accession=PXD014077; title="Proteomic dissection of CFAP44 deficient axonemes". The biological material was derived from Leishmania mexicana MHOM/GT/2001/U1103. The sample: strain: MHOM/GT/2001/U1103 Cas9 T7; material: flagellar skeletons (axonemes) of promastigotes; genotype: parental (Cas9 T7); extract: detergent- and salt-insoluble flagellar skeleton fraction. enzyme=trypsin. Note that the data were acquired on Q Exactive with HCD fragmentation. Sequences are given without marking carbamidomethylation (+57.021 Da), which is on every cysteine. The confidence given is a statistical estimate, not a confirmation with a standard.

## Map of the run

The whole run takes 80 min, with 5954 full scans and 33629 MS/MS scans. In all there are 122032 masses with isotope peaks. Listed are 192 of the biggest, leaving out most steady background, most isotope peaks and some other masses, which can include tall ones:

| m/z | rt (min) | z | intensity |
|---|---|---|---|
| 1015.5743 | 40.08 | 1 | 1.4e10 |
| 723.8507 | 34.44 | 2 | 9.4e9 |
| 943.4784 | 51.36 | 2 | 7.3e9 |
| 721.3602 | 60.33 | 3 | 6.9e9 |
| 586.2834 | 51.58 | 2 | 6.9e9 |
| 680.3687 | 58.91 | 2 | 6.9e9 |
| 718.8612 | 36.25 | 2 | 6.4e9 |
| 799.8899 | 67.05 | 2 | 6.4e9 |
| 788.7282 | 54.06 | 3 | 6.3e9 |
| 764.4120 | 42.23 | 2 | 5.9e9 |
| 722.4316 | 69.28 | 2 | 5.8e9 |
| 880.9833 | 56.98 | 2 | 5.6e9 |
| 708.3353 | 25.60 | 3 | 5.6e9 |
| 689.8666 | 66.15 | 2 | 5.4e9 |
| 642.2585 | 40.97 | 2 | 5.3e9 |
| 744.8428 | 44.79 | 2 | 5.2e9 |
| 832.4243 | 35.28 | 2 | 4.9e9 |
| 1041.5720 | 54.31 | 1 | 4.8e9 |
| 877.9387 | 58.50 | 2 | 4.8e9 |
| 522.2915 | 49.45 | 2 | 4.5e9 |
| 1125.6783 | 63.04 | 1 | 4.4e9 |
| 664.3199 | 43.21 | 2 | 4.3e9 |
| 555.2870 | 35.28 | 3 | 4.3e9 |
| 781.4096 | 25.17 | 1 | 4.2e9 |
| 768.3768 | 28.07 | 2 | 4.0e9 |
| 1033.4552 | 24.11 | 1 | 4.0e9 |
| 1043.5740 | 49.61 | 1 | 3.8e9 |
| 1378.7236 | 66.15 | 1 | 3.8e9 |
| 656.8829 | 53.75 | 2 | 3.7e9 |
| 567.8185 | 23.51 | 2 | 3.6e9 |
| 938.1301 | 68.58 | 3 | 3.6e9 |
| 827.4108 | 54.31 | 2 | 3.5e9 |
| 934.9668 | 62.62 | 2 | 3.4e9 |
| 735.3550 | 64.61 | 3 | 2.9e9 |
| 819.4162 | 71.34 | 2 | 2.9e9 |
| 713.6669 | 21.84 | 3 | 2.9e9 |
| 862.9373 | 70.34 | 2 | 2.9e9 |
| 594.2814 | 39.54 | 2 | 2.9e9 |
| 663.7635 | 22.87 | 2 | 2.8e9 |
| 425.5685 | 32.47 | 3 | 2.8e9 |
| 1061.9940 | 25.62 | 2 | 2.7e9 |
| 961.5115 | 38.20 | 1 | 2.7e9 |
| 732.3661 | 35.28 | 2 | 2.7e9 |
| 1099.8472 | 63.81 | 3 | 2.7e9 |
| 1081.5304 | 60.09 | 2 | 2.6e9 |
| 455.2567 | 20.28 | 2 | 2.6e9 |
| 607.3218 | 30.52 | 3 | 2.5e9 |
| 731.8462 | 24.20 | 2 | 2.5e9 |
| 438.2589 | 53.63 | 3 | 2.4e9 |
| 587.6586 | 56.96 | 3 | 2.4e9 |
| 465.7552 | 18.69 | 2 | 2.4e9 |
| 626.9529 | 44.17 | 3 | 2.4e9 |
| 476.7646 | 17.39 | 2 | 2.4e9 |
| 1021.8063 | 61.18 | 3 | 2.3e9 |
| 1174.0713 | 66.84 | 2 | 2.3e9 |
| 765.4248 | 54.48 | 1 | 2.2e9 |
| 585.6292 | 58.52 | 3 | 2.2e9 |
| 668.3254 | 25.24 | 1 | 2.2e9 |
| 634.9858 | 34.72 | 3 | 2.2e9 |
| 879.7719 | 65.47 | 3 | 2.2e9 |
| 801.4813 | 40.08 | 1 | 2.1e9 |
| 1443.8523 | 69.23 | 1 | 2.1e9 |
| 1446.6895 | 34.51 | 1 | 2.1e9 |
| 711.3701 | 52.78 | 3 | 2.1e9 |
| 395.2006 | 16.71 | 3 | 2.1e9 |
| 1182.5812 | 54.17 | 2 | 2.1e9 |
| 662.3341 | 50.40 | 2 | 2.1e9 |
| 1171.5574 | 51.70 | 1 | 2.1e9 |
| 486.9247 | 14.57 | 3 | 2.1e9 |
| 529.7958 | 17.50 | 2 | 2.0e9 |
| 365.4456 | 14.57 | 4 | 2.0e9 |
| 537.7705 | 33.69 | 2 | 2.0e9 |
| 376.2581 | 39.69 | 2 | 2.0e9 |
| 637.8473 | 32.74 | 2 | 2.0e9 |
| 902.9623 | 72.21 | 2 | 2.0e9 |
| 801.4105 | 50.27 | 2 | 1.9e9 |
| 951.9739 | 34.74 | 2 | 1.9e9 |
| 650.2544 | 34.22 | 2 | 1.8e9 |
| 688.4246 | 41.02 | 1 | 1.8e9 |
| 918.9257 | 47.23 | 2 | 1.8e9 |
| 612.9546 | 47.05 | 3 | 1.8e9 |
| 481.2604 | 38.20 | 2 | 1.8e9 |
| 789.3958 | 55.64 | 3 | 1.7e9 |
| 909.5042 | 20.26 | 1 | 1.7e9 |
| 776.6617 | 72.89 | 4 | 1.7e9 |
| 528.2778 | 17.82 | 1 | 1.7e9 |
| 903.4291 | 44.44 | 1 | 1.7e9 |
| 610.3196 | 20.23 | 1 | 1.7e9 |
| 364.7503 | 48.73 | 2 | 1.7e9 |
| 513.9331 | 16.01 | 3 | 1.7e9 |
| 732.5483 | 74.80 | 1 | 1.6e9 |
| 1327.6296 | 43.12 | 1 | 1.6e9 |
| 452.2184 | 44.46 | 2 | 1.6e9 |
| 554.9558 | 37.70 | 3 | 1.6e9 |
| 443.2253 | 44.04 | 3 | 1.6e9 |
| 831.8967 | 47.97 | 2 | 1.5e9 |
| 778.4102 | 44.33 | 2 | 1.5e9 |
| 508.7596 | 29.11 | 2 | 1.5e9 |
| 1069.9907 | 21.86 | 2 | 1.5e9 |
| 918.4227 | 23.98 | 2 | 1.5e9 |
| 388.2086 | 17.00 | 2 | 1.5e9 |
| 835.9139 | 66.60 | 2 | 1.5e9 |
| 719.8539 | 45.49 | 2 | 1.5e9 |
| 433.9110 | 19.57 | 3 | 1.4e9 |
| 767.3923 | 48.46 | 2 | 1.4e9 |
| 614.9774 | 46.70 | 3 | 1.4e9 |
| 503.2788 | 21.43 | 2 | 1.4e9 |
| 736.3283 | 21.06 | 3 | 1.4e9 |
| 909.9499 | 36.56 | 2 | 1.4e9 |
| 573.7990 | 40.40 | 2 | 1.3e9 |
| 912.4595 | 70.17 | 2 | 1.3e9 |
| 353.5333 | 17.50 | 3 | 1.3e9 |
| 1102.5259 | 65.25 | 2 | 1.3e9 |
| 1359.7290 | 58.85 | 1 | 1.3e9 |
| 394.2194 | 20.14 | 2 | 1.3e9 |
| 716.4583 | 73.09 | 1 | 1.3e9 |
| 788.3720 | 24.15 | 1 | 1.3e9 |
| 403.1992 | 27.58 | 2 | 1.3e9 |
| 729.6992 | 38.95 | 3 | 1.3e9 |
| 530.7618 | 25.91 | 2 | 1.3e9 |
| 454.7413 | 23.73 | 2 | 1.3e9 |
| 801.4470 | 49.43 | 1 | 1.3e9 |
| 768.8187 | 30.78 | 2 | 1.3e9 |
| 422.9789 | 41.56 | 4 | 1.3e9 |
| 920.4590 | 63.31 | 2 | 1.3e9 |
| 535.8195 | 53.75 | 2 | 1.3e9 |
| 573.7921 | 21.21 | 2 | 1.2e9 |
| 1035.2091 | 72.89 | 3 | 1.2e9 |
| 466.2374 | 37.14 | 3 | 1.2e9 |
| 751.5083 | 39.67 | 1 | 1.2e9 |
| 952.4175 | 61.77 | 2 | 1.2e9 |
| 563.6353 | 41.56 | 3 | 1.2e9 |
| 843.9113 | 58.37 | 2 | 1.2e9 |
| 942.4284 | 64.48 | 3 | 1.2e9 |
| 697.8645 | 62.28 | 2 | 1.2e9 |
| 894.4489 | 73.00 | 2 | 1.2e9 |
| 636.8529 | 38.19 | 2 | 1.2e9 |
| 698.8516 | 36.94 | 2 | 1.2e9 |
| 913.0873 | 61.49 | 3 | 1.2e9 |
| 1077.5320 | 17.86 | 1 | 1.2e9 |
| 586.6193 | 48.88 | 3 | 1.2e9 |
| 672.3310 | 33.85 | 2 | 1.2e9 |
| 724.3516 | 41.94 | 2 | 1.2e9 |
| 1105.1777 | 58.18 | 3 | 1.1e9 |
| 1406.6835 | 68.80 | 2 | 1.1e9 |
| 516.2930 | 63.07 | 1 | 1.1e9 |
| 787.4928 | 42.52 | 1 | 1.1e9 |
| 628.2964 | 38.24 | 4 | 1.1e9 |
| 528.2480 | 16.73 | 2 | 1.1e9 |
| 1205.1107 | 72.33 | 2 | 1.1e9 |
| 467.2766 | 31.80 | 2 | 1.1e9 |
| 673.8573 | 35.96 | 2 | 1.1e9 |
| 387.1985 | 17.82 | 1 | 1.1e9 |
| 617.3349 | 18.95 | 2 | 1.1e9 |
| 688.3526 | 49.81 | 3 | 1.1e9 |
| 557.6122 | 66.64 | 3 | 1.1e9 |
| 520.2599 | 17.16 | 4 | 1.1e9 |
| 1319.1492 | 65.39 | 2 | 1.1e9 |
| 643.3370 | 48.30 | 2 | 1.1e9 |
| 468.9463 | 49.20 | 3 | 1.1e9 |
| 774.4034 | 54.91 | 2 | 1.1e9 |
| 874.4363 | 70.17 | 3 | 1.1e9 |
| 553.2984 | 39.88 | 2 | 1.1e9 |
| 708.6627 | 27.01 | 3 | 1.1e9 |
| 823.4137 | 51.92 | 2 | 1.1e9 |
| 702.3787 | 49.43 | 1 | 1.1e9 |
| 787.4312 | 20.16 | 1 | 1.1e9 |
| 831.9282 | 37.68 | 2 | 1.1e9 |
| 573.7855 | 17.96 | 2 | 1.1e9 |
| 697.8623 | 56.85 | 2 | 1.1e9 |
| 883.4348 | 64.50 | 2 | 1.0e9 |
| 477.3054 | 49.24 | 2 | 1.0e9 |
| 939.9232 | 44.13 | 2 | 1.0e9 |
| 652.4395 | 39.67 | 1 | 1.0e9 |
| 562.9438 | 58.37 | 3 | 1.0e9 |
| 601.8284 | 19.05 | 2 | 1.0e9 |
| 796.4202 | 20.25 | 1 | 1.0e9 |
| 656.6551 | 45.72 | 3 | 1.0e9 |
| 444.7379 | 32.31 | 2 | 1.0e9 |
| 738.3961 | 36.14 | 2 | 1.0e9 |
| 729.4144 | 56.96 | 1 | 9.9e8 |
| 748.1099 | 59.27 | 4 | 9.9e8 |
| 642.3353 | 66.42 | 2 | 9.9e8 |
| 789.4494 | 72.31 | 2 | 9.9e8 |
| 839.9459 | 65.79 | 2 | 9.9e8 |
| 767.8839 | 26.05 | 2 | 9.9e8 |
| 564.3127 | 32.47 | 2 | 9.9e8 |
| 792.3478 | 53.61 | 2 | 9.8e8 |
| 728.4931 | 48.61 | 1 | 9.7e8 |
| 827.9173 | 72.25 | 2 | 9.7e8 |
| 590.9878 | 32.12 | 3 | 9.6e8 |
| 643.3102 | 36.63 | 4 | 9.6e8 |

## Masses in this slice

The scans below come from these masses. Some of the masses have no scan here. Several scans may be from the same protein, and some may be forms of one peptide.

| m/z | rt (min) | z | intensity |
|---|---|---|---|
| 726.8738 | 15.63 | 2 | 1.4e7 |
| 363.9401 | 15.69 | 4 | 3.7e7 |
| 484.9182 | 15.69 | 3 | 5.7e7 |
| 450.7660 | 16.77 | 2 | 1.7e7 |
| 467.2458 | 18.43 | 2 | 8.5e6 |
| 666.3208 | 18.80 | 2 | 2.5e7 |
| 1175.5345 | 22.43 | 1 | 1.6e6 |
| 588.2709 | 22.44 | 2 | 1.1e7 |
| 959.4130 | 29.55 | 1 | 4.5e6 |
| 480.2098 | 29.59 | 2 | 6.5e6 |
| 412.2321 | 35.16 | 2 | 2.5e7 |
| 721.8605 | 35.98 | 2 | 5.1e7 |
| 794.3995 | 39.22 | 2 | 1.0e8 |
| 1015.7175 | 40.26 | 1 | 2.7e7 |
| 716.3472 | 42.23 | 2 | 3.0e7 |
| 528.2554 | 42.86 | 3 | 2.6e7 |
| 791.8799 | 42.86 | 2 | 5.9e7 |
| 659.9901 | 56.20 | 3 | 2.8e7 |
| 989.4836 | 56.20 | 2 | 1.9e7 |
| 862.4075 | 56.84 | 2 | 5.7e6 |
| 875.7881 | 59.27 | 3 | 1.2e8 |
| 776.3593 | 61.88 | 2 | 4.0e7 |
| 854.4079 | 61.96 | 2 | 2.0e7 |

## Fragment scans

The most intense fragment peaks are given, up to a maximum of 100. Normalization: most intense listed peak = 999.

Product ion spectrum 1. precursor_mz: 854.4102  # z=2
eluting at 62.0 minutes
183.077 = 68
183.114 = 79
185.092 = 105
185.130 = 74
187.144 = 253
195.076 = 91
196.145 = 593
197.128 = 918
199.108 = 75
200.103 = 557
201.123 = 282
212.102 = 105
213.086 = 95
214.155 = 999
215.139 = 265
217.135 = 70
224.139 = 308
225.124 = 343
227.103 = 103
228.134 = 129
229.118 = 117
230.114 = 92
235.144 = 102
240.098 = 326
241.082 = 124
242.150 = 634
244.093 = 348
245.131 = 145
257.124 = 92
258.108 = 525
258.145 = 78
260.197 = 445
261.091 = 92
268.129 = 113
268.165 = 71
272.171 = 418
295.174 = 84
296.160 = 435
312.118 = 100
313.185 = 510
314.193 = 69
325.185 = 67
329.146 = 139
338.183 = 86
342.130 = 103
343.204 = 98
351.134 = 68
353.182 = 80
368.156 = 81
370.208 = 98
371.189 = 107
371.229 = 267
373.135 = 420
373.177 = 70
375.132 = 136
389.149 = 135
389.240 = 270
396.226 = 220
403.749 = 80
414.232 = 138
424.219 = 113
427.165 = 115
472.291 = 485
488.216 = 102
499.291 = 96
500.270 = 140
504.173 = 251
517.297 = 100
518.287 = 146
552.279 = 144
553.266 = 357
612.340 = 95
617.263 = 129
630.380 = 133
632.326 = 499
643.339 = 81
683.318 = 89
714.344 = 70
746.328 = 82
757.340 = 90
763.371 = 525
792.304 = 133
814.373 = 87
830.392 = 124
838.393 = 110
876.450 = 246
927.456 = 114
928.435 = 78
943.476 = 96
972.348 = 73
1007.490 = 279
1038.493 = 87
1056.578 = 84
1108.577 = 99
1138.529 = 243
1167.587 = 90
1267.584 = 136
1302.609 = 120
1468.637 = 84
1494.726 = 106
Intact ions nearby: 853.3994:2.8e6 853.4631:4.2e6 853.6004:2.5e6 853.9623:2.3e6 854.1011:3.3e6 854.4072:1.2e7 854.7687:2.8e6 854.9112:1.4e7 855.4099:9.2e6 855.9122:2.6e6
Candidate peptides:
#1 QLAQEMMLMNEELK (0.99)
Protein: Cilia- and flagella-associated protein 53 (LMXM_23_1450, E9AWH7)
Interpreted peaks: 214.16: a2, 224.14: b2-H2O, 225.12: b2-NH3, 242.15: b2, 260.20: y2, 295.17: b3-H2O, 296.16: b3-NH3, 313.19: b3, 329.15: int(AQE), 371.23: y3-H2O, 373.14: int(NEE), 375.13: int(MNE), 389.15: int(QEM), 389.24: y3, 424.22: b4-NH3, 488.22: int(LMNE), 500.27: y4-H2O, 504.17: int(MNEE), 518.29: y4, 552.28: b5-H2O, 553.27: b5-NH3, 632.33: y5, 683.32: b6-H2O, 763.37: y6, 876.45: y7, 928.44: b8-NH3, 1007.49: y8, 1138.53: y9, 1267.58: y10

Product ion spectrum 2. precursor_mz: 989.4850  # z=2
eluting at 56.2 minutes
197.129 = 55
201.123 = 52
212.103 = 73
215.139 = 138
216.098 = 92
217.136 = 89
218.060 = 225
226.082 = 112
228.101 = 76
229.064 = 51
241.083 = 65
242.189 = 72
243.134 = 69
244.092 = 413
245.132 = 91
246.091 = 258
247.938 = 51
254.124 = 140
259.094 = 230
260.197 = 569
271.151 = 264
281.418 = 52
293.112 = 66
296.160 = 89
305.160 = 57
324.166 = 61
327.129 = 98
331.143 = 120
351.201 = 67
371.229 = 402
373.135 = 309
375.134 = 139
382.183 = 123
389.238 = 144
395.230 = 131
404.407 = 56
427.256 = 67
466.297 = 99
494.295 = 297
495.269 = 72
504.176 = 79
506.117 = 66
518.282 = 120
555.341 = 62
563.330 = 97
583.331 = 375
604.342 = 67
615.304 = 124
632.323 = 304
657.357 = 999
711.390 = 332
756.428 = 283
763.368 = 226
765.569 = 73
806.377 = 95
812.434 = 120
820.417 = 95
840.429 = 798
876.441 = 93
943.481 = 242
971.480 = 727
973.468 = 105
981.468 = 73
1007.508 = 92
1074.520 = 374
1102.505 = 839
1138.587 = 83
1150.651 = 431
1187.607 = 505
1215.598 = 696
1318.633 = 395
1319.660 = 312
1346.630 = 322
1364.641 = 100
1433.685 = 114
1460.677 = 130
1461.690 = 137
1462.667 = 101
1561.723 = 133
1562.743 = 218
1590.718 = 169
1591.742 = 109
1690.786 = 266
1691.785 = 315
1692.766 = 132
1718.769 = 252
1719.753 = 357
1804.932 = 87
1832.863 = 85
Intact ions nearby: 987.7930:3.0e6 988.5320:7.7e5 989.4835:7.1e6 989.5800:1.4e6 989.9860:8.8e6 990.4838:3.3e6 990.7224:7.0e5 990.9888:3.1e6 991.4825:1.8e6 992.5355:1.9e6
Against scan 1, this peptide measures about 270.15 Da heavier. Shared peaks include scan 1's y2, y3, y4, y5, y6 and y7. Moved by the same mass: that scan's b3 to 583.33 (b5 here).
Candidate peptides:
#1 NRQLAQEMMLMNEELK (0.99)
Protein: Cilia- and flagella-associated protein 53 (LMXM_23_1450, E9AWH7)
Interpreted peaks: 215.14: int(EL-CO), 216.10: int(NE-CO), 217.14: int(ML-CO), 226.08: int(NE-H2O), 241.08: int(EE-H2O), 243.13: int(EL), 244.09: int(NE), 245.13: int(ML), 246.09: int(MN), 254.12: b2-NH3, 259.09: int(EE), 260.20: y2, 271.15: b2, 371.23: y3-H2O, 373.14: int(NEE), 375.13: int(MNE), 382.18: b3-NH3, 389.24: y3, 495.27: b4-NH3, 504.18: int(MNEE), 518.28: y4, 583.33: b5, 615.30: y5-NH3, 632.32: y5, 711.39: b6, 763.37: y6, 812.43: a7, 840.43: b7, 876.44: y7, 943.48: a8, 971.48: b8, 1074.52: a9, 1102.51: b9, 1187.61: a10, 1215.60: b10, 1318.63: a11, 1346.63: b11, 1460.68: b12, 1461.69: b12 M+1, 1561.72: y13-H2O, 1562.74: y13-NH3, 1690.79: y14-NH3, 1691.79: y14-NH3 M+1, 1718.77: b14

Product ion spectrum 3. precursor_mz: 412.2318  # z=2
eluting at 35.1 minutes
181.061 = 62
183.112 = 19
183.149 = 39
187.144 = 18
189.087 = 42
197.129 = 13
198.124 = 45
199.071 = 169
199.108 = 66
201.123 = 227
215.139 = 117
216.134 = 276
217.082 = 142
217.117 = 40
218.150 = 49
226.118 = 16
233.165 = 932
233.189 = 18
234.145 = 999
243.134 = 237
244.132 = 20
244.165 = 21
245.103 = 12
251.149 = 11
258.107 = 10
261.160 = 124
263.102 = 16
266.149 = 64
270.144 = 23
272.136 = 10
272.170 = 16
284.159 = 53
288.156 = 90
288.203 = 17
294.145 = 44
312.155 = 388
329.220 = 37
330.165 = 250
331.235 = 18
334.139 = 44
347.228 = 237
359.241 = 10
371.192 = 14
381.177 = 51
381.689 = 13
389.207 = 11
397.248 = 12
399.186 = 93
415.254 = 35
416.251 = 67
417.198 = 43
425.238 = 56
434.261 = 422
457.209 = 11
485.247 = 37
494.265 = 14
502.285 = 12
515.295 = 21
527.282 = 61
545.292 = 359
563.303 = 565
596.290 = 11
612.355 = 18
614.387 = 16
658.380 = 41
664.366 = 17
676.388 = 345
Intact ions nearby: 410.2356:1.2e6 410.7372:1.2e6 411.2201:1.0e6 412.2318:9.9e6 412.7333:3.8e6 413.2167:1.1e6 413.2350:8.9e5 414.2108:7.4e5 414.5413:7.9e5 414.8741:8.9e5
Candidate peptides:
#1 FLESLSK (0.99)
Protein: Cilia- and flagella-associated protein 53 (LMXM_23_1450, E9AWH7)
Interpreted peaks: 183.11: int(SL-H2O), 189.09: int(ES-CO), 199.07: int(ES-H2O), 201.12: int(SL), 215.14: int(LE-CO), 216.13: y2-H2O, 217.08: int(ES), 217.12: y2-NH3, 233.17: a2, 234.15: y2, 243.13: int(LE), 261.16: b2, 270.14: int(SLS-H2O), 288.16: int(SLS), 312.16: int(LES-H2O), 329.22: y3-H2O, 330.17: int(LES), 347.23: y3, 416.25: y4-H2O, 417.20: int(ESLS), 434.26: y4, 545.29: y5-H2O, 563.30: y5, 658.38: y6-H2O, 676.39: y6

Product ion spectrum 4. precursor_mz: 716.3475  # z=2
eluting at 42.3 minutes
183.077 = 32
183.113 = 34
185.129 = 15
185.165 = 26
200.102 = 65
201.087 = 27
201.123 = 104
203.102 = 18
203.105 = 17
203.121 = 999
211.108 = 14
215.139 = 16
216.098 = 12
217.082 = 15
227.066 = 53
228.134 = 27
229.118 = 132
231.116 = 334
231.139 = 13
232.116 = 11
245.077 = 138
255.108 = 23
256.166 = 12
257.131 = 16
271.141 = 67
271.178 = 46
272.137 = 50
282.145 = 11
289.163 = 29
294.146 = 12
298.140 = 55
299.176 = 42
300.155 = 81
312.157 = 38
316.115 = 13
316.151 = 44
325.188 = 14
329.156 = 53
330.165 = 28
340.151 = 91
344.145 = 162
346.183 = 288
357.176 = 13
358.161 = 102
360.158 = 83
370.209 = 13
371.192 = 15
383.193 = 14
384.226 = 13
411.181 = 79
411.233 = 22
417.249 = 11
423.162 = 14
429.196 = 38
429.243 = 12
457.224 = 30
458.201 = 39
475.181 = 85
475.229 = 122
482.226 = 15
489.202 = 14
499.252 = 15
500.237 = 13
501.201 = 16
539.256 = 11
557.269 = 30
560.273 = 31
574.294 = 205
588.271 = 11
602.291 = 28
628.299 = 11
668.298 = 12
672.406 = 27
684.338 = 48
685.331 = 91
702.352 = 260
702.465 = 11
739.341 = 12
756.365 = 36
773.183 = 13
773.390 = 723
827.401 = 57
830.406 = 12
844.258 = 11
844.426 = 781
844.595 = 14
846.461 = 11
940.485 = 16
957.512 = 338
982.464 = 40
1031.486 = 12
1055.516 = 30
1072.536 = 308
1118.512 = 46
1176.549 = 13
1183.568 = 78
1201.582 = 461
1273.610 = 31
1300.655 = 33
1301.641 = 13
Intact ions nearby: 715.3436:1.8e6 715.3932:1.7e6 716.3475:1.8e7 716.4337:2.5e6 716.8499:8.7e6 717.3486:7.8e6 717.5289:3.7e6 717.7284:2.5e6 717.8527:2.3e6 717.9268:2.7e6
Candidate peptides:
#1 MVEDLAAQVEGNR (0.99)
Protein: Cilia- and flagella-associated protein 53 (LMXM_23_1450, E9AWH7)
Interpreted peaks: 185.13: int(LA), 200.10: int(AQ), 201.12: int(VE-CO), 203.12: a2, 211.11: int(VE-H2O), 217.08: int(ED-CO), 227.07: int(ED-H2O), 228.13: int(QV), 229.12: int(VE), 231.12: b2, 245.08: int(ED), 256.17: int(LAA), 271.14: int(AAQ), 272.14: y2-NH3, 289.16: y2, 300.16: int(DLA), 329.16: y3-NH3, 340.15: int(EDL-H2O), 344.15: int(VED), 346.18: y3, 357.18: int(QVE), 358.16: int(EDL), 360.16: b3, 370.21: int(AAQV), 371.19: int(DLAA), 384.23: int(LAAQ), 429.20: int(EDLA), 458.20: y4-NH3, 475.18: b4, 475.23: y4, 557.27: y5-NH3, 560.27: a5, 574.29: y5, 588.27: b5, 684.34: y6-H2O, 685.33: y6-NH3, 702.35: y6, 756.37: y7-NH3, 773.39: y7, 827.40: y8-NH3, 844.43: y8, 940.49: y9-NH3, 957.51: y9, 1055.52: y10-NH3, 1072.54: y10, 1183.57: y11-H2O, 1201.58: y11, 1300.66: y12

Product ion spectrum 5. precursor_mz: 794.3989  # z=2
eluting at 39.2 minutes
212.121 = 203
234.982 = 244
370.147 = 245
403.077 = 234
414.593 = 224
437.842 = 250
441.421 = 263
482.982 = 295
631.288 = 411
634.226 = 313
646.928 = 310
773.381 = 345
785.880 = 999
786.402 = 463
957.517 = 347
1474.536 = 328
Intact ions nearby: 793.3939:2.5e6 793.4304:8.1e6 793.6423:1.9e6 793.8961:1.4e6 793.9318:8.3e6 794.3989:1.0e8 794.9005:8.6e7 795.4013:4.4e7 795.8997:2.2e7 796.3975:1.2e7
Compared with scan 4, this peptide measures about 156.10 Da heavier. Recurring here: that scan's y7 and y9. Shifted by that mass: that scan's b4 to 631.29 (b5 here).
Candidate peptides:
#1 RMVEDLAAQVEGNR (0.60)
Protein: Cilia- and flagella-associated protein 53 (LMXM_23_1450, E9AWH7), if the peptide is right
Interpreted peaks: 631.29: b5, 773.38: y7, 785.88: precursor-NH3^2, 957.52: y9

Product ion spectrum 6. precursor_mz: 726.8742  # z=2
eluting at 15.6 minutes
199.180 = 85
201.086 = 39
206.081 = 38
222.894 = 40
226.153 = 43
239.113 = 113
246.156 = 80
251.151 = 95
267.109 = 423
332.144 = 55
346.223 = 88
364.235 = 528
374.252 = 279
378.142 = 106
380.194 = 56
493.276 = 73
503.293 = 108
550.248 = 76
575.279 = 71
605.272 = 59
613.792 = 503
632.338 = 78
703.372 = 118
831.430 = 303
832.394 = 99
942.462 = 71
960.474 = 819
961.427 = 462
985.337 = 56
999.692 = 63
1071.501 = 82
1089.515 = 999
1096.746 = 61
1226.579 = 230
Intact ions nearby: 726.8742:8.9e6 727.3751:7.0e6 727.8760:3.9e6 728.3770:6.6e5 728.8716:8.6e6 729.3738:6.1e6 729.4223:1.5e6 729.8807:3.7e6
Candidate peptides:
#1 LLHEEQAEEARK (0.99)
Protein: Cilia- and flagella-associated protein 53 (LMXM_23_1450, E9AWH7)
Interpreted peaks: 199.18: a2, 201.09: int(AE), 239.11: int(HE-CO), 251.15: int(LH), 267.11: int(HE), 346.22: b3-H2O, 364.24: b3, 374.25: y3, 380.19: int(LHE), 493.28: b4, 503.29: y4, 605.27: y10-NH3^2, 613.79: y10^2, 632.34: y5, 703.37: y6, 831.43: y7, 942.46: y8-H2O, 960.47: y8, 1071.50: y9-H2O, 1089.52: y9, 1226.58: y10

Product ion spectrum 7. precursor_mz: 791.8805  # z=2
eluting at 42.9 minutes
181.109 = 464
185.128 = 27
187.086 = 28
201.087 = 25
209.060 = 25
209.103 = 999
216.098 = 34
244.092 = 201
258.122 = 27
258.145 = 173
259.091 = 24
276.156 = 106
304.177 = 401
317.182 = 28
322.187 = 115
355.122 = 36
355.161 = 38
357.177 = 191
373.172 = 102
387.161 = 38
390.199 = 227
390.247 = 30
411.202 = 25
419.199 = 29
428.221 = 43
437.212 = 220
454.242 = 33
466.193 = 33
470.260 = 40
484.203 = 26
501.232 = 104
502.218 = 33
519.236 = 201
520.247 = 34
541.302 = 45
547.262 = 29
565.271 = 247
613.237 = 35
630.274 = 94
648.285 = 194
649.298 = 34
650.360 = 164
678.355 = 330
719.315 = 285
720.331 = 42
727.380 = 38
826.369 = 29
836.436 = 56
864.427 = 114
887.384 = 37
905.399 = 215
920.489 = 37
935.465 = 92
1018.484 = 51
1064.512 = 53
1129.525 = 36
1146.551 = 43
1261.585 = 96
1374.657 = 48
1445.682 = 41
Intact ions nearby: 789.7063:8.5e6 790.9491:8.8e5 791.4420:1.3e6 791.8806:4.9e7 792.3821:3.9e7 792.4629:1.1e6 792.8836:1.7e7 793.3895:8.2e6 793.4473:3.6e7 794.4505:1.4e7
Candidate peptides:
#1 HALDQLWAEENEK (0.99)
Protein: Cilia- and flagella-associated protein 53 (LMXM_23_1450, E9AWH7)
Interpreted peaks: 181.11: a2, 185.13: int(AL), 201.09: int(AE), 209.10: b2, 216.10: int(DQ-CO), 244.09: int(DQ), 258.12: int(WA), 258.15: y2-H2O, 259.09: int(EE), 276.16: y2, 304.18: b3-H2O, 322.19: b3, 357.18: int(LDQ), 373.17: y3-NH3, 390.20: y3, 419.20: b4-H2O, 437.21: b4, 470.26: int(LDQL), 501.23: y4-H2O, 502.22: y4-NH3, 519.24: y4, 547.26: b5-H2O, 565.27: b5, 630.27: y5-H2O, 648.29: y5, 650.36: a6, 678.36: b6, 719.32: y6, 836.44: a7, 864.43: b7, 887.38: y7-H2O, 905.40: y7, 935.47: b8, 1018.48: y8, 1064.51: b9, 1129.53: y9-NH3, 1146.55: y9, 1261.59: y10, 1374.66: y11, 1445.68: y12

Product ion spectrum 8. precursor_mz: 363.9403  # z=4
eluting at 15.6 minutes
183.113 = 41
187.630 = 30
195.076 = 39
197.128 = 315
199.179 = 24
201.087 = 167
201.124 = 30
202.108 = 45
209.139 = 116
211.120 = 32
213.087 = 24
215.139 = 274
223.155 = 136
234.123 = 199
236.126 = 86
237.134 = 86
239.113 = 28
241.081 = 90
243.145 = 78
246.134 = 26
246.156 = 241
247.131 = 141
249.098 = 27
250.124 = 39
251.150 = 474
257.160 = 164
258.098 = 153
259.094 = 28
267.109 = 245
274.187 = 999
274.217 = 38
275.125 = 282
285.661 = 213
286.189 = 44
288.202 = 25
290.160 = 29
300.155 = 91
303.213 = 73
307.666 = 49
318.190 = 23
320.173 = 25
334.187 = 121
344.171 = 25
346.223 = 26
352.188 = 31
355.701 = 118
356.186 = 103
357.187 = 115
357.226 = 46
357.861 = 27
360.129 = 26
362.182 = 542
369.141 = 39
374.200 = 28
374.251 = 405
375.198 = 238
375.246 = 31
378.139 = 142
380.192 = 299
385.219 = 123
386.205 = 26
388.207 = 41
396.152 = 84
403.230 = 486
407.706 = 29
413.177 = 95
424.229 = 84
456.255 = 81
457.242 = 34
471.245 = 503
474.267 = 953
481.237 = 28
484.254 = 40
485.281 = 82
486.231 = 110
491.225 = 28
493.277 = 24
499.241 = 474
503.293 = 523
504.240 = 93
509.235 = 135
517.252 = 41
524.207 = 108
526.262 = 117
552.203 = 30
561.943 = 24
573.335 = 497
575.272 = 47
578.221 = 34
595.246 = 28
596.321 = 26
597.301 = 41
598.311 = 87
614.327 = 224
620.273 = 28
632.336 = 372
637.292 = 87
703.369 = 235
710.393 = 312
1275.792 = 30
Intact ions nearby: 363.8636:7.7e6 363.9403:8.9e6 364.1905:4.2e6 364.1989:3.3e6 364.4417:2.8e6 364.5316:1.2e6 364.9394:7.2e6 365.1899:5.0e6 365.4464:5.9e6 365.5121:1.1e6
The same neutral mass as scan 6, at another charge and at about the same time. Recurring here: that scan's b4, y3, y4, y5 and y6.
Candidate peptides:
#1 LLHEEQAEEARK (0.98)
Protein: Cilia- and flagella-associated protein 53 (LMXM_23_1450, E9AWH7)
Interpreted peaks: 187.63: y3^2, 199.18: a2, 243.15: y4-H2O^2, 286.19: y2-NH3, 303.21: y2, 307.67: y5-H2O^2, 346.22: b3-H2O, 352.19: y6^2, 357.23: y3-NH3, 374.25: y3, 407.71: y7-NH3^2, 485.28: y4-H2O, 493.28: b4, 503.29: y4, 614.33: y5-H2O, 632.34: y5, 703.37: y6

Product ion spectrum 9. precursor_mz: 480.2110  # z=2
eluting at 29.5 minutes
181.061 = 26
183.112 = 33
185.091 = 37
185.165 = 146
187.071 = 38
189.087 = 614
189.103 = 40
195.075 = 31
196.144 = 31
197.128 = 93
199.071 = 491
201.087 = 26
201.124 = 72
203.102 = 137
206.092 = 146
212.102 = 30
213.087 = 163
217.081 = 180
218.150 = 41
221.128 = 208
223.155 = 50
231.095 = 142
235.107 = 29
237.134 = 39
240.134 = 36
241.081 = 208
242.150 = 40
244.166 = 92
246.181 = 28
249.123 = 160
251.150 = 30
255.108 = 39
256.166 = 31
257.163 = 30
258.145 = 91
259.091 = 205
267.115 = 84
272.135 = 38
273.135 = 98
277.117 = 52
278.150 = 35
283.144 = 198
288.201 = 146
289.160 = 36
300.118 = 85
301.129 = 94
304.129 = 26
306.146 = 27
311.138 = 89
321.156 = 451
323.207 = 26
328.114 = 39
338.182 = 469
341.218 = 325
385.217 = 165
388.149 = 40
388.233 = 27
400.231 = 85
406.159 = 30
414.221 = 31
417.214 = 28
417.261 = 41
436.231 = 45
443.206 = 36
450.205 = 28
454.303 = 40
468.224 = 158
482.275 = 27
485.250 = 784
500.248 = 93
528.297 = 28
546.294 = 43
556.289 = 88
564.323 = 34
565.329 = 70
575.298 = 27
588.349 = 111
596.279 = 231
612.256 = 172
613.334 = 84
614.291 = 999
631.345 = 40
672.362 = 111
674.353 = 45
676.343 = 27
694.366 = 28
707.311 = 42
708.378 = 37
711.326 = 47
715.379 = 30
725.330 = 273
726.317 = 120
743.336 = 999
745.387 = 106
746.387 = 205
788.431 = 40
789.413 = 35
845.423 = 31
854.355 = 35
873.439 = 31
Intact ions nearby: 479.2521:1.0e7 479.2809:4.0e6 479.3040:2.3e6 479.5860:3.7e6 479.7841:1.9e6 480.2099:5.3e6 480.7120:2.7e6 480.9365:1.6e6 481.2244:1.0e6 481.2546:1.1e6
Candidate peptides:
#1 DTEEFYR (0.99)
Protein: Cilia- and flagella-associated protein 53 (LMXM_23_1450, E9AWH7)
Interpreted peaks: 189.09: a2, 199.07: b2-H2O, 203.10: int(TE-CO), 213.09: int(TE-H2O), 217.08: b2, 231.10: int(TE), 241.08: int(EE-H2O), 249.12: int(EF-CO), 259.09: int(EE), 277.12: int(EF), 283.14: int(FY-CO), 311.14: int(FY), 321.16: y2-NH3, 328.11: b3-H2O, 338.18: y2, 388.15: int(EEF-H2O), 406.16: int(EEF), 468.22: y3-NH3, 485.25: y3, 596.28: y4-H2O, 614.29: y4, 725.33: y5-H2O, 743.34: y5

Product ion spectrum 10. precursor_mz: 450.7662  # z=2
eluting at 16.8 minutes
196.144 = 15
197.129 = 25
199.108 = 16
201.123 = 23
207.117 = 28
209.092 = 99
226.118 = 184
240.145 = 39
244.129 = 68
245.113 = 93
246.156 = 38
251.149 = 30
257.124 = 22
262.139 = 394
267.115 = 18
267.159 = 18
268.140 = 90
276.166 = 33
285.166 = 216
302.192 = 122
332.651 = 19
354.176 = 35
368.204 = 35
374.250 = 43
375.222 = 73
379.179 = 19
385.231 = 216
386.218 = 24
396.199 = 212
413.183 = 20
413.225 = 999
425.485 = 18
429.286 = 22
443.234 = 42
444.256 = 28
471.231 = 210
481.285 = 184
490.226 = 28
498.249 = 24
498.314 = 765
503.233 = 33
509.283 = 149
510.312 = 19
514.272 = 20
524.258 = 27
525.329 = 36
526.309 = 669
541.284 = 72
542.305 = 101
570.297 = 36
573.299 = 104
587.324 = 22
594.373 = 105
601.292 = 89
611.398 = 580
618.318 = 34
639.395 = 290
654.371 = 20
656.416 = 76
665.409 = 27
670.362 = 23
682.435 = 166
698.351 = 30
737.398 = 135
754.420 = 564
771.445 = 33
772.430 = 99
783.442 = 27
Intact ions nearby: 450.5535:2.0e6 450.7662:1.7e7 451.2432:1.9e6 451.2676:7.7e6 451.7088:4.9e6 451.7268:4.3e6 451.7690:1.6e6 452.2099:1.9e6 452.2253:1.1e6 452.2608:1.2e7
Candidate peptides:
#1 RQQILDK (0.99)
Protein: Cilia- and flagella-associated protein 53 (LMXM_23_1450, E9AWH7)
Interpreted peaks: 244.13: y2-H2O, 245.11: y2-NH3, 257.12: int(QQ), 262.14: y2, 267.16: b2-H2O, 268.14: b2-NH3, 285.17: b2, 375.22: y3, 385.23: a3, 396.20: b3-NH3, 413.23: b3, 498.31: a4, 509.28: b4-NH3, 526.31: b4, 611.40: a5, 639.40: b5, 737.40: b6-NH3, 754.42: b6

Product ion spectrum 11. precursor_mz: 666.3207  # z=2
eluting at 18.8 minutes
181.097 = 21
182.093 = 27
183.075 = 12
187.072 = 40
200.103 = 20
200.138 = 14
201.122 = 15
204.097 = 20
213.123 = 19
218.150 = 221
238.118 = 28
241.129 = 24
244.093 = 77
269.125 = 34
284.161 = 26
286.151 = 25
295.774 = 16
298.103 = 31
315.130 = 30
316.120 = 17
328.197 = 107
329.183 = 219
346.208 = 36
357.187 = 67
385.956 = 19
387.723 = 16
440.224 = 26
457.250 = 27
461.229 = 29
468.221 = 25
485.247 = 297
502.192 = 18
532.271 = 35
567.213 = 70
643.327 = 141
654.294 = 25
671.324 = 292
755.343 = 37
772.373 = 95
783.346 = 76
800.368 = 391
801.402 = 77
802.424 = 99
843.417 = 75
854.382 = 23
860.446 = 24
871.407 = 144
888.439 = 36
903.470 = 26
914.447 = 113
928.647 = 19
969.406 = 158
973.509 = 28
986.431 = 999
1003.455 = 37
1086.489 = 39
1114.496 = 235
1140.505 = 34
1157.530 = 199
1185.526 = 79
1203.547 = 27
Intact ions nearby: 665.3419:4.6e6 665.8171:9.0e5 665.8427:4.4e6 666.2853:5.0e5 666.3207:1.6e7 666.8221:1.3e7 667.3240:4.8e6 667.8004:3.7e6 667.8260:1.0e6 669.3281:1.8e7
Candidate peptides:
#1 REAQWEADQAK (0.99)
Protein: Cilia- and flagella-associated protein 53 (LMXM_23_1450, E9AWH7)
Interpreted peaks: 187.07: int(AD), 200.10: int(AQ), 200.14: y2-H2O, 201.12: y2-NH3, 218.15: y2, 244.09: int(DQ), 269.13: b2-NH3, 286.15: b2, 315.13: int(ADQ), 328.20: y3-H2O, 329.18: y3-NH3, 346.21: y3, 357.19: b3, 457.25: a4, 461.23: y4, 468.22: b4-NH3, 485.25: b4, 502.19: int(WEAD), 532.27: y5, 643.33: a5, 654.29: b5-NH3, 671.32: b5, 772.37: a6, 783.35: b6-NH3, 800.37: b6, 854.38: b7-NH3, 871.41: b7, 969.41: b8-NH3, 986.43: b8, 1086.49: a9, 1114.50: b9, 1157.53: y10-H2O, 1185.53: b10

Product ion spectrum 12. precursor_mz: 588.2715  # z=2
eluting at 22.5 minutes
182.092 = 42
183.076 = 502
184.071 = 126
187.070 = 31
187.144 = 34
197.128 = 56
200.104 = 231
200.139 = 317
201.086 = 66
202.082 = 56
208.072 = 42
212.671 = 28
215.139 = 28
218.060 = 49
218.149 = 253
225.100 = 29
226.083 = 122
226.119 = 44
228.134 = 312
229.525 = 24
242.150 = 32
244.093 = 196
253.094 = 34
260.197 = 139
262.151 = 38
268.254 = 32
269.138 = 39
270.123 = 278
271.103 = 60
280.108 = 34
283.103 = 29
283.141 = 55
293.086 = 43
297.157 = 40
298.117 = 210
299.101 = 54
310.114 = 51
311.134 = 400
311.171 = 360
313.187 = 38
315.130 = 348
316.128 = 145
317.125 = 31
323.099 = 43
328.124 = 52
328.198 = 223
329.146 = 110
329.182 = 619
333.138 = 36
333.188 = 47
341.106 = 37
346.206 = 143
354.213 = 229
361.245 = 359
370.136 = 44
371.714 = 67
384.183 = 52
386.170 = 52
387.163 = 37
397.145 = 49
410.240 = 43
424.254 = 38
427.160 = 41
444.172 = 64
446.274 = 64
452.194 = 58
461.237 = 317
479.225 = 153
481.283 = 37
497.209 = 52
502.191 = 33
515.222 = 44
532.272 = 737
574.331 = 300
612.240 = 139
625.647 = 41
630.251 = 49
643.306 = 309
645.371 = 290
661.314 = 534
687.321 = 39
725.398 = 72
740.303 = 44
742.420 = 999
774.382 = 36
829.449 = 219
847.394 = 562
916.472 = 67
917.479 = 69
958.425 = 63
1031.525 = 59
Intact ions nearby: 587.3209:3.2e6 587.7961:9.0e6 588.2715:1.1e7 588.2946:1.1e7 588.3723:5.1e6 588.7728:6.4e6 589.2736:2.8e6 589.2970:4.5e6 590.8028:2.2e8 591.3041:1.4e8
Compared with scan 11, the neutral mass is about 156.10 Da lighter. Shared peaks include scan 11's y2, y3, y4 and y5. Moved by the same mass: that scan's b3 to 201.09 (b2 here), b4 to 329.15 (b3 here), b5 to 515.22 (b4 here).
Candidate peptides:
#1 EAQWEADQAK (0.99)
Protein: Cilia- and flagella-associated protein 53 (LMXM_23_1450, E9AWH7)
Interpreted peaks: 183.08: b2-H2O, 200.14: y2-H2O, 201.09: b2, 218.15: y2, 311.13: b3-H2O, 315.13: int(ADQ), 328.20: y3-H2O, 329.15: b3, 329.18: y3-NH3, 346.21: y3, 386.17: int(ADQA), 387.16: int(WEA), 444.17: int(EADQ), 461.24: y4, 479.23: y8-H2O^2, 497.21: b4-H2O, 502.19: int(WEAD), 515.22: b4, 532.27: y5, 643.31: y6-H2O, 661.31: y6, 847.39: y7, 958.43: y8-NH3

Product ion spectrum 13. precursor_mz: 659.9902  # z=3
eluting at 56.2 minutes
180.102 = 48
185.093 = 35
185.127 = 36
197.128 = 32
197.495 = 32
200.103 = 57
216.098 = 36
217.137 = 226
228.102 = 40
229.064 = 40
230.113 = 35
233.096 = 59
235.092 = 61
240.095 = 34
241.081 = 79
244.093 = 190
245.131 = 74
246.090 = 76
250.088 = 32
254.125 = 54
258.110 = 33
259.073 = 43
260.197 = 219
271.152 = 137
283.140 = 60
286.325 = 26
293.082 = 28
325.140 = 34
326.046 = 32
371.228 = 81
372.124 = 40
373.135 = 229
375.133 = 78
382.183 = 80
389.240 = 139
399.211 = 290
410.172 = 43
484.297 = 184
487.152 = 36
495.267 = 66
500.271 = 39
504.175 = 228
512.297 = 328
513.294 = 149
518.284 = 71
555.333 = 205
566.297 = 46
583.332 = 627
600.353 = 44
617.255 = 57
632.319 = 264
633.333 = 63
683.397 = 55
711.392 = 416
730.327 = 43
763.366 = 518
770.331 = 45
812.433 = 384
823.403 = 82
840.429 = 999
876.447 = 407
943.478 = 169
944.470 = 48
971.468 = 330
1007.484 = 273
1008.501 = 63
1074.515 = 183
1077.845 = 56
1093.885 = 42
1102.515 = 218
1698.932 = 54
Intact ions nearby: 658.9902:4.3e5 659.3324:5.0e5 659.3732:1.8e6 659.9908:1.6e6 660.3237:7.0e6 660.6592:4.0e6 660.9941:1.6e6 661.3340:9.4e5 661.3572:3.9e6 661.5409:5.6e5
The same neutral mass as scan 2, at another charge and at about the same time. Recurring here: scan 2's b8, b9, y2, y3, y4, y5, y6 and y7.
Candidate peptides:
#1 NRQLAQEMMLMNEELK (0.99)
Protein: Cilia- and flagella-associated protein 53 (LMXM_23_1450, E9AWH7)
Interpreted peaks: 185.13: int(LA), 200.10: int(AQ), 216.10: int(NE-CO), 217.14: int(ML-CO), 230.11: int(QE-CO), 244.09: int(NE), 245.13: int(ML), 246.09: int(MN), 254.13: b2-NH3, 258.11: int(QE), 260.20: y2, 271.15: b2, 371.23: y3-H2O, 373.14: int(NEE), 375.13: int(MNE), 382.18: y6^2, 389.24: y3, 399.21: b3, 484.30: a4, 495.27: b4-NH3, 500.27: y4-H2O, 504.18: int(MNEE), 512.30: b4, 518.28: y4, 555.33: a5, 566.30: b5-NH3, 583.33: b5, 632.32: y5, 683.40: a6, 711.39: b6, 763.37: y6, 812.43: a7, 823.40: b7-NH3, 840.43: b7, 876.45: y7, 943.48: a8, 971.47: b8, 1007.48: y8, 1074.52: a9, 1102.52: b9

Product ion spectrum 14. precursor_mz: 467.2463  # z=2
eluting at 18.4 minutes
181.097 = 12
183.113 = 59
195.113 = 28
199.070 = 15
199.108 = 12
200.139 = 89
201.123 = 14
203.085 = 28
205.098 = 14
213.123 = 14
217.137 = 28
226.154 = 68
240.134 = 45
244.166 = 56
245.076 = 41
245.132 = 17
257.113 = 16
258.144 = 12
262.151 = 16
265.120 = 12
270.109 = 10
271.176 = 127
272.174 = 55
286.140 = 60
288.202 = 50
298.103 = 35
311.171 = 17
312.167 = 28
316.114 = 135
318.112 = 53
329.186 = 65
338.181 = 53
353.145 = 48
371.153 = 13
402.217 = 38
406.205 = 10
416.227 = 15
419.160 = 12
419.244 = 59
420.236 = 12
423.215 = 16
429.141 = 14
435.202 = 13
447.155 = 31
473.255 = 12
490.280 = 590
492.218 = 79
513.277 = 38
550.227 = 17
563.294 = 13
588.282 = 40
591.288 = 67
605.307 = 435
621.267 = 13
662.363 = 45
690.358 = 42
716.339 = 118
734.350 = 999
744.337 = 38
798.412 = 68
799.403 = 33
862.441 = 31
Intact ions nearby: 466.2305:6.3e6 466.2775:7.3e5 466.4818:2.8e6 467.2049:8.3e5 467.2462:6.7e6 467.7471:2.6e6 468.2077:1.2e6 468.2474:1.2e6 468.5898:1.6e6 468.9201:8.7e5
Candidate peptides:
#1 AKEDAMLR (0.99)
Protein: Cilia- and flagella-associated protein 53 (LMXM_23_1450, E9AWH7)
Interpreted peaks: 183.11: b2-NH3, 200.14: b2, 203.09: int(AM), 217.14: int(ML-CO), 240.13: int(KE-H2O), 245.08: int(ED), 245.13: int(ML), 258.14: int(KE), 271.18: y2-NH3, 288.20: y2, 298.10: int(EDA-H2O), 311.17: b3-H2O, 316.11: int(EDA), 318.11: int(DAM), 329.19: b3, 402.22: y3-NH3, 419.24: y3, 423.22: y7-NH3^2, 447.16: int(EDAM), 473.26: y4-NH3, 490.28: y4, 588.28: y5-NH3, 605.31: y5, 716.34: y6-H2O, 734.35: y6, 862.44: y7

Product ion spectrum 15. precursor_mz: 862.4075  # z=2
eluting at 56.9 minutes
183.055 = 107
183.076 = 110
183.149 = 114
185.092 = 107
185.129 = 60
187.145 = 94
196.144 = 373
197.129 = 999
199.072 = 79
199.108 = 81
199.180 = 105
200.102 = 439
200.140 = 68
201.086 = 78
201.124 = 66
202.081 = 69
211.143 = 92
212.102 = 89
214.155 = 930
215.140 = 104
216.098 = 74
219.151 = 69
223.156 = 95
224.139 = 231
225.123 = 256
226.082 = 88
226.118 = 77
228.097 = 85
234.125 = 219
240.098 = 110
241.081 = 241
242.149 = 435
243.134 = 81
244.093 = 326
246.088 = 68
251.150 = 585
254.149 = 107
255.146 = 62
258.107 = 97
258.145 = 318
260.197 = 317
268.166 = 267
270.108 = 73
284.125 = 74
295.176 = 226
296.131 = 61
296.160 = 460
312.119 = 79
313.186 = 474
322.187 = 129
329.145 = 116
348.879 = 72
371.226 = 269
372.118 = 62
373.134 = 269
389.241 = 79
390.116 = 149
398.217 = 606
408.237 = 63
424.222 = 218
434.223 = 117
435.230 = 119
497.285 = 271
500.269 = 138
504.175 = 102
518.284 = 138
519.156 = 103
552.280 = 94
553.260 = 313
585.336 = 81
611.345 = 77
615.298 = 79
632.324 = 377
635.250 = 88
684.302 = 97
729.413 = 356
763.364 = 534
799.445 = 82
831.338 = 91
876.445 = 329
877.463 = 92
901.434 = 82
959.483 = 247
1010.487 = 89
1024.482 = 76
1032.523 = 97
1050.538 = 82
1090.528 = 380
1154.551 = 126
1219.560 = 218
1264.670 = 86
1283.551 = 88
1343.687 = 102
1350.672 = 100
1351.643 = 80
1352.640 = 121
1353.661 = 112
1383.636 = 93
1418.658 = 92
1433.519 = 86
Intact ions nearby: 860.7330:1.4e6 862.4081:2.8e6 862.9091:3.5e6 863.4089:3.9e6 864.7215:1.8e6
Compared with scan 1, this peptide measures about 15.99 Da heavier. Shared peaks include that scan's b2, b3, y2, y3, y4, y5, y6 and y7. Moved by the same mass: that scan's y10 to 1283.55.
Candidate peptides:
#1 QLAQEMM(ox)LMNEELK (0.90)
#2 QLAQEM(ox)MLMNEELK (0.10)
Protein: Cilia- and flagella-associated protein 53 (LMXM_23_1450, E9AWH7)
Interpreted peaks, assuming the first: 214.16: a2, 224.14: b2-H2O, 225.12: b2-NH3, 242.15: b2, 260.20: y2, 295.18: b3-H2O, 296.16: b3-NH3, 313.19: b3, 329.15: int(AQE), 371.23: y3-H2O, 373.13: int(NEE), 389.24: y3, 424.22: b4-NH3, 500.27: y4-H2O, 504.18: int(MNEE), 518.28: y4, 552.28: b5-H2O, 553.26: b5-NH3, 615.30: y5-NH3, 632.32: y5, 684.30: b6-NH3, 763.36: y6, 831.34: b7-NH3, 876.45: y7, 959.48: y8-CH4SO, 1090.53: y9-CH4SO, 1219.56: y10-CH4SO, 1283.55: y10, 1418.66: y12-CH4SO

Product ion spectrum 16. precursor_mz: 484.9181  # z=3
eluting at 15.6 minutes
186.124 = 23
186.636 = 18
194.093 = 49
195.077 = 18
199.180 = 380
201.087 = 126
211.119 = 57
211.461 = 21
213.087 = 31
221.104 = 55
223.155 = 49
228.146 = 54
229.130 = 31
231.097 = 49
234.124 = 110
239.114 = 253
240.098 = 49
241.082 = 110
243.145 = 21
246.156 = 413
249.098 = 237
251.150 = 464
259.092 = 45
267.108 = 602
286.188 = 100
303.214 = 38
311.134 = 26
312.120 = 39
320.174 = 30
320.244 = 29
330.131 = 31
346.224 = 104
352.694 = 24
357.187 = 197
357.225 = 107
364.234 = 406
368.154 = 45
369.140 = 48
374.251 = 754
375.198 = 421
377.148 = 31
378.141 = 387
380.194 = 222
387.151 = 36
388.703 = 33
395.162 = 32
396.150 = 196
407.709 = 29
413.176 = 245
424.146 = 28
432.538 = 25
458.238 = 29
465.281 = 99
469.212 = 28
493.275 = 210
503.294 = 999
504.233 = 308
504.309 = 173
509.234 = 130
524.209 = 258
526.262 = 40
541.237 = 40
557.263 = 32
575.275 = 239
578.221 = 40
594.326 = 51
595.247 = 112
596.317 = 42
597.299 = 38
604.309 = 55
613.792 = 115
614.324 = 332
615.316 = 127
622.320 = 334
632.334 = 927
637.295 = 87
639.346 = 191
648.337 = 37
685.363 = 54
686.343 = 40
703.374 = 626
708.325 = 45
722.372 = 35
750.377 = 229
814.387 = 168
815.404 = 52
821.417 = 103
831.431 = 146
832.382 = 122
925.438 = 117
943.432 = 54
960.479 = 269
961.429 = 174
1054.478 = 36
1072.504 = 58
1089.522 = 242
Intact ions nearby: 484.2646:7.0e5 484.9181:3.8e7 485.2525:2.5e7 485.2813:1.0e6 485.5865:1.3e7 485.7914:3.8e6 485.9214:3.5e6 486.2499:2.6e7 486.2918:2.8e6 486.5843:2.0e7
The same neutral mass as scan 8, in a different charge state and at about the same time. Recurring here: that scan's b4, y2, y3, y4, y5 and y6.
Candidate peptides:
#1 LLHEEQAEEARK (0.99)
Protein: Cilia- and flagella-associated protein 53 (LMXM_23_1450, E9AWH7)
Interpreted peaks: 199.18: a2, 201.09: int(AE), 223.16: int(LH-CO), 228.15: int(AR), 231.10: int(EE-CO), 239.11: int(HE-CO), 241.08: int(EE-H2O), 243.15: y4-H2O^2, 249.10: int(HE-H2O), 251.15: int(LH), 259.09: int(EE), 267.11: int(HE), 286.19: y2-NH3, 303.21: y2, 312.12: int(AEE-H2O), 330.13: int(AEE), 346.22: b3-H2O, 357.19: int(EAR), 357.23: y3-NH3, 364.23: b3, 369.14: int(EEQ-H2O), 374.25: y3, 378.14: int(HEE-H2O), 380.19: int(LHE), 387.15: int(EEQ), 396.15: int(HEE), 407.71: y7-NH3^2, 465.28: a4, 493.28: b4, 503.29: y4, 509.23: int(LHEE), 524.21: int(HEEQ), 594.33: a5, 604.31: b5-H2O, 613.79: y10^2, 614.32: y5-H2O, 622.32: b5, 632.33: y5, 685.36: y6-H2O, 686.34: y6-NH3, 703.37: y6, 750.38: b6, 821.42: b7, 831.43: y7, 960.48: y8, 1089.52: y9

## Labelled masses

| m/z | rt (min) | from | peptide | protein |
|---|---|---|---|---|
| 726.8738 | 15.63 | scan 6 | LLHEEQAEEARK | Cilia- and flagella-associated protein 53 (E9AWH7) |
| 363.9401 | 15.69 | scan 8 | LLHEEQAEEARK | Cilia- and flagella-associated protein 53 (E9AWH7) |
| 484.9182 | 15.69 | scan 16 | LLHEEQAEEARK | Cilia- and flagella-associated protein 53 (E9AWH7) |
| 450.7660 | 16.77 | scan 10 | RQQILDK | Cilia- and flagella-associated protein 53 (E9AWH7) |
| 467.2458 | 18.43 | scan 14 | AKEDAMLR | Cilia- and flagella-associated protein 53 (E9AWH7) |
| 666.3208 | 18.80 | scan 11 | REAQWEADQAK | Cilia- and flagella-associated protein 53 (E9AWH7) |
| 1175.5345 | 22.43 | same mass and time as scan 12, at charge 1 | EAQWEADQAK | Cilia- and flagella-associated protein 53 (E9AWH7) |
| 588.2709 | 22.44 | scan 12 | EAQWEADQAK | Cilia- and flagella-associated protein 53 (E9AWH7) |
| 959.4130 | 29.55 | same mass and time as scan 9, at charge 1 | DTEEFYR | Cilia- and flagella-associated protein 53 (E9AWH7) |
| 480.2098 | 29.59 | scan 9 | DTEEFYR | Cilia- and flagella-associated protein 53 (E9AWH7) |
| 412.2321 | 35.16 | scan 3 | FLESLSK | Cilia- and flagella-associated protein 53 (E9AWH7) |
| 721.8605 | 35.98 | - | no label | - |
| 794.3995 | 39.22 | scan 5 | RMVEDLAAQVEGNR (uncertain) | Cilia- and flagella-associated protein 53 (E9AWH7), if the peptide is right |
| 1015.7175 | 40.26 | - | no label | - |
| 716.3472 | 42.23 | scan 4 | MVEDLAAQVEGNR | Cilia- and flagella-associated protein 53 (E9AWH7) |
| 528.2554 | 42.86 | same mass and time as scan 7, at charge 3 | HALDQLWAEENEK | Cilia- and flagella-associated protein 53 (E9AWH7) |
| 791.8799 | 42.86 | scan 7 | HALDQLWAEENEK | Cilia- and flagella-associated protein 53 (E9AWH7) |
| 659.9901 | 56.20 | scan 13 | NRQLAQEMMLMNEELK | Cilia- and flagella-associated protein 53 (E9AWH7) |
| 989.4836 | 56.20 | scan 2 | NRQLAQEMMLMNEELK | Cilia- and flagella-associated protein 53 (E9AWH7) |
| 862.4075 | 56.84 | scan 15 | QLAQEMM(ox)LMNEELK (site uncertain) | Cilia- and flagella-associated protein 53 (E9AWH7) |
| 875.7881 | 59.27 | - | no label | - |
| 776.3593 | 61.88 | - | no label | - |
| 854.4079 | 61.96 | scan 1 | QLAQEMMLMNEELK | Cilia- and flagella-associated protein 53 (E9AWH7) |

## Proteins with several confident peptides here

- Scans 1, 2, 3, 4, 6, 7, 8, 9, 10, 11, 12, 13, 14, 15 and 16: 11 peptides of Cilia- and flagella-associated protein 53 (LMXM_23_1450, E9AWH7). These scans cover residues 204-216, 229-247, 255-270, 331-343, 348-358, 371-377, 381-388 and 395-401 of its 490 residues. Scan 5 may belong here too.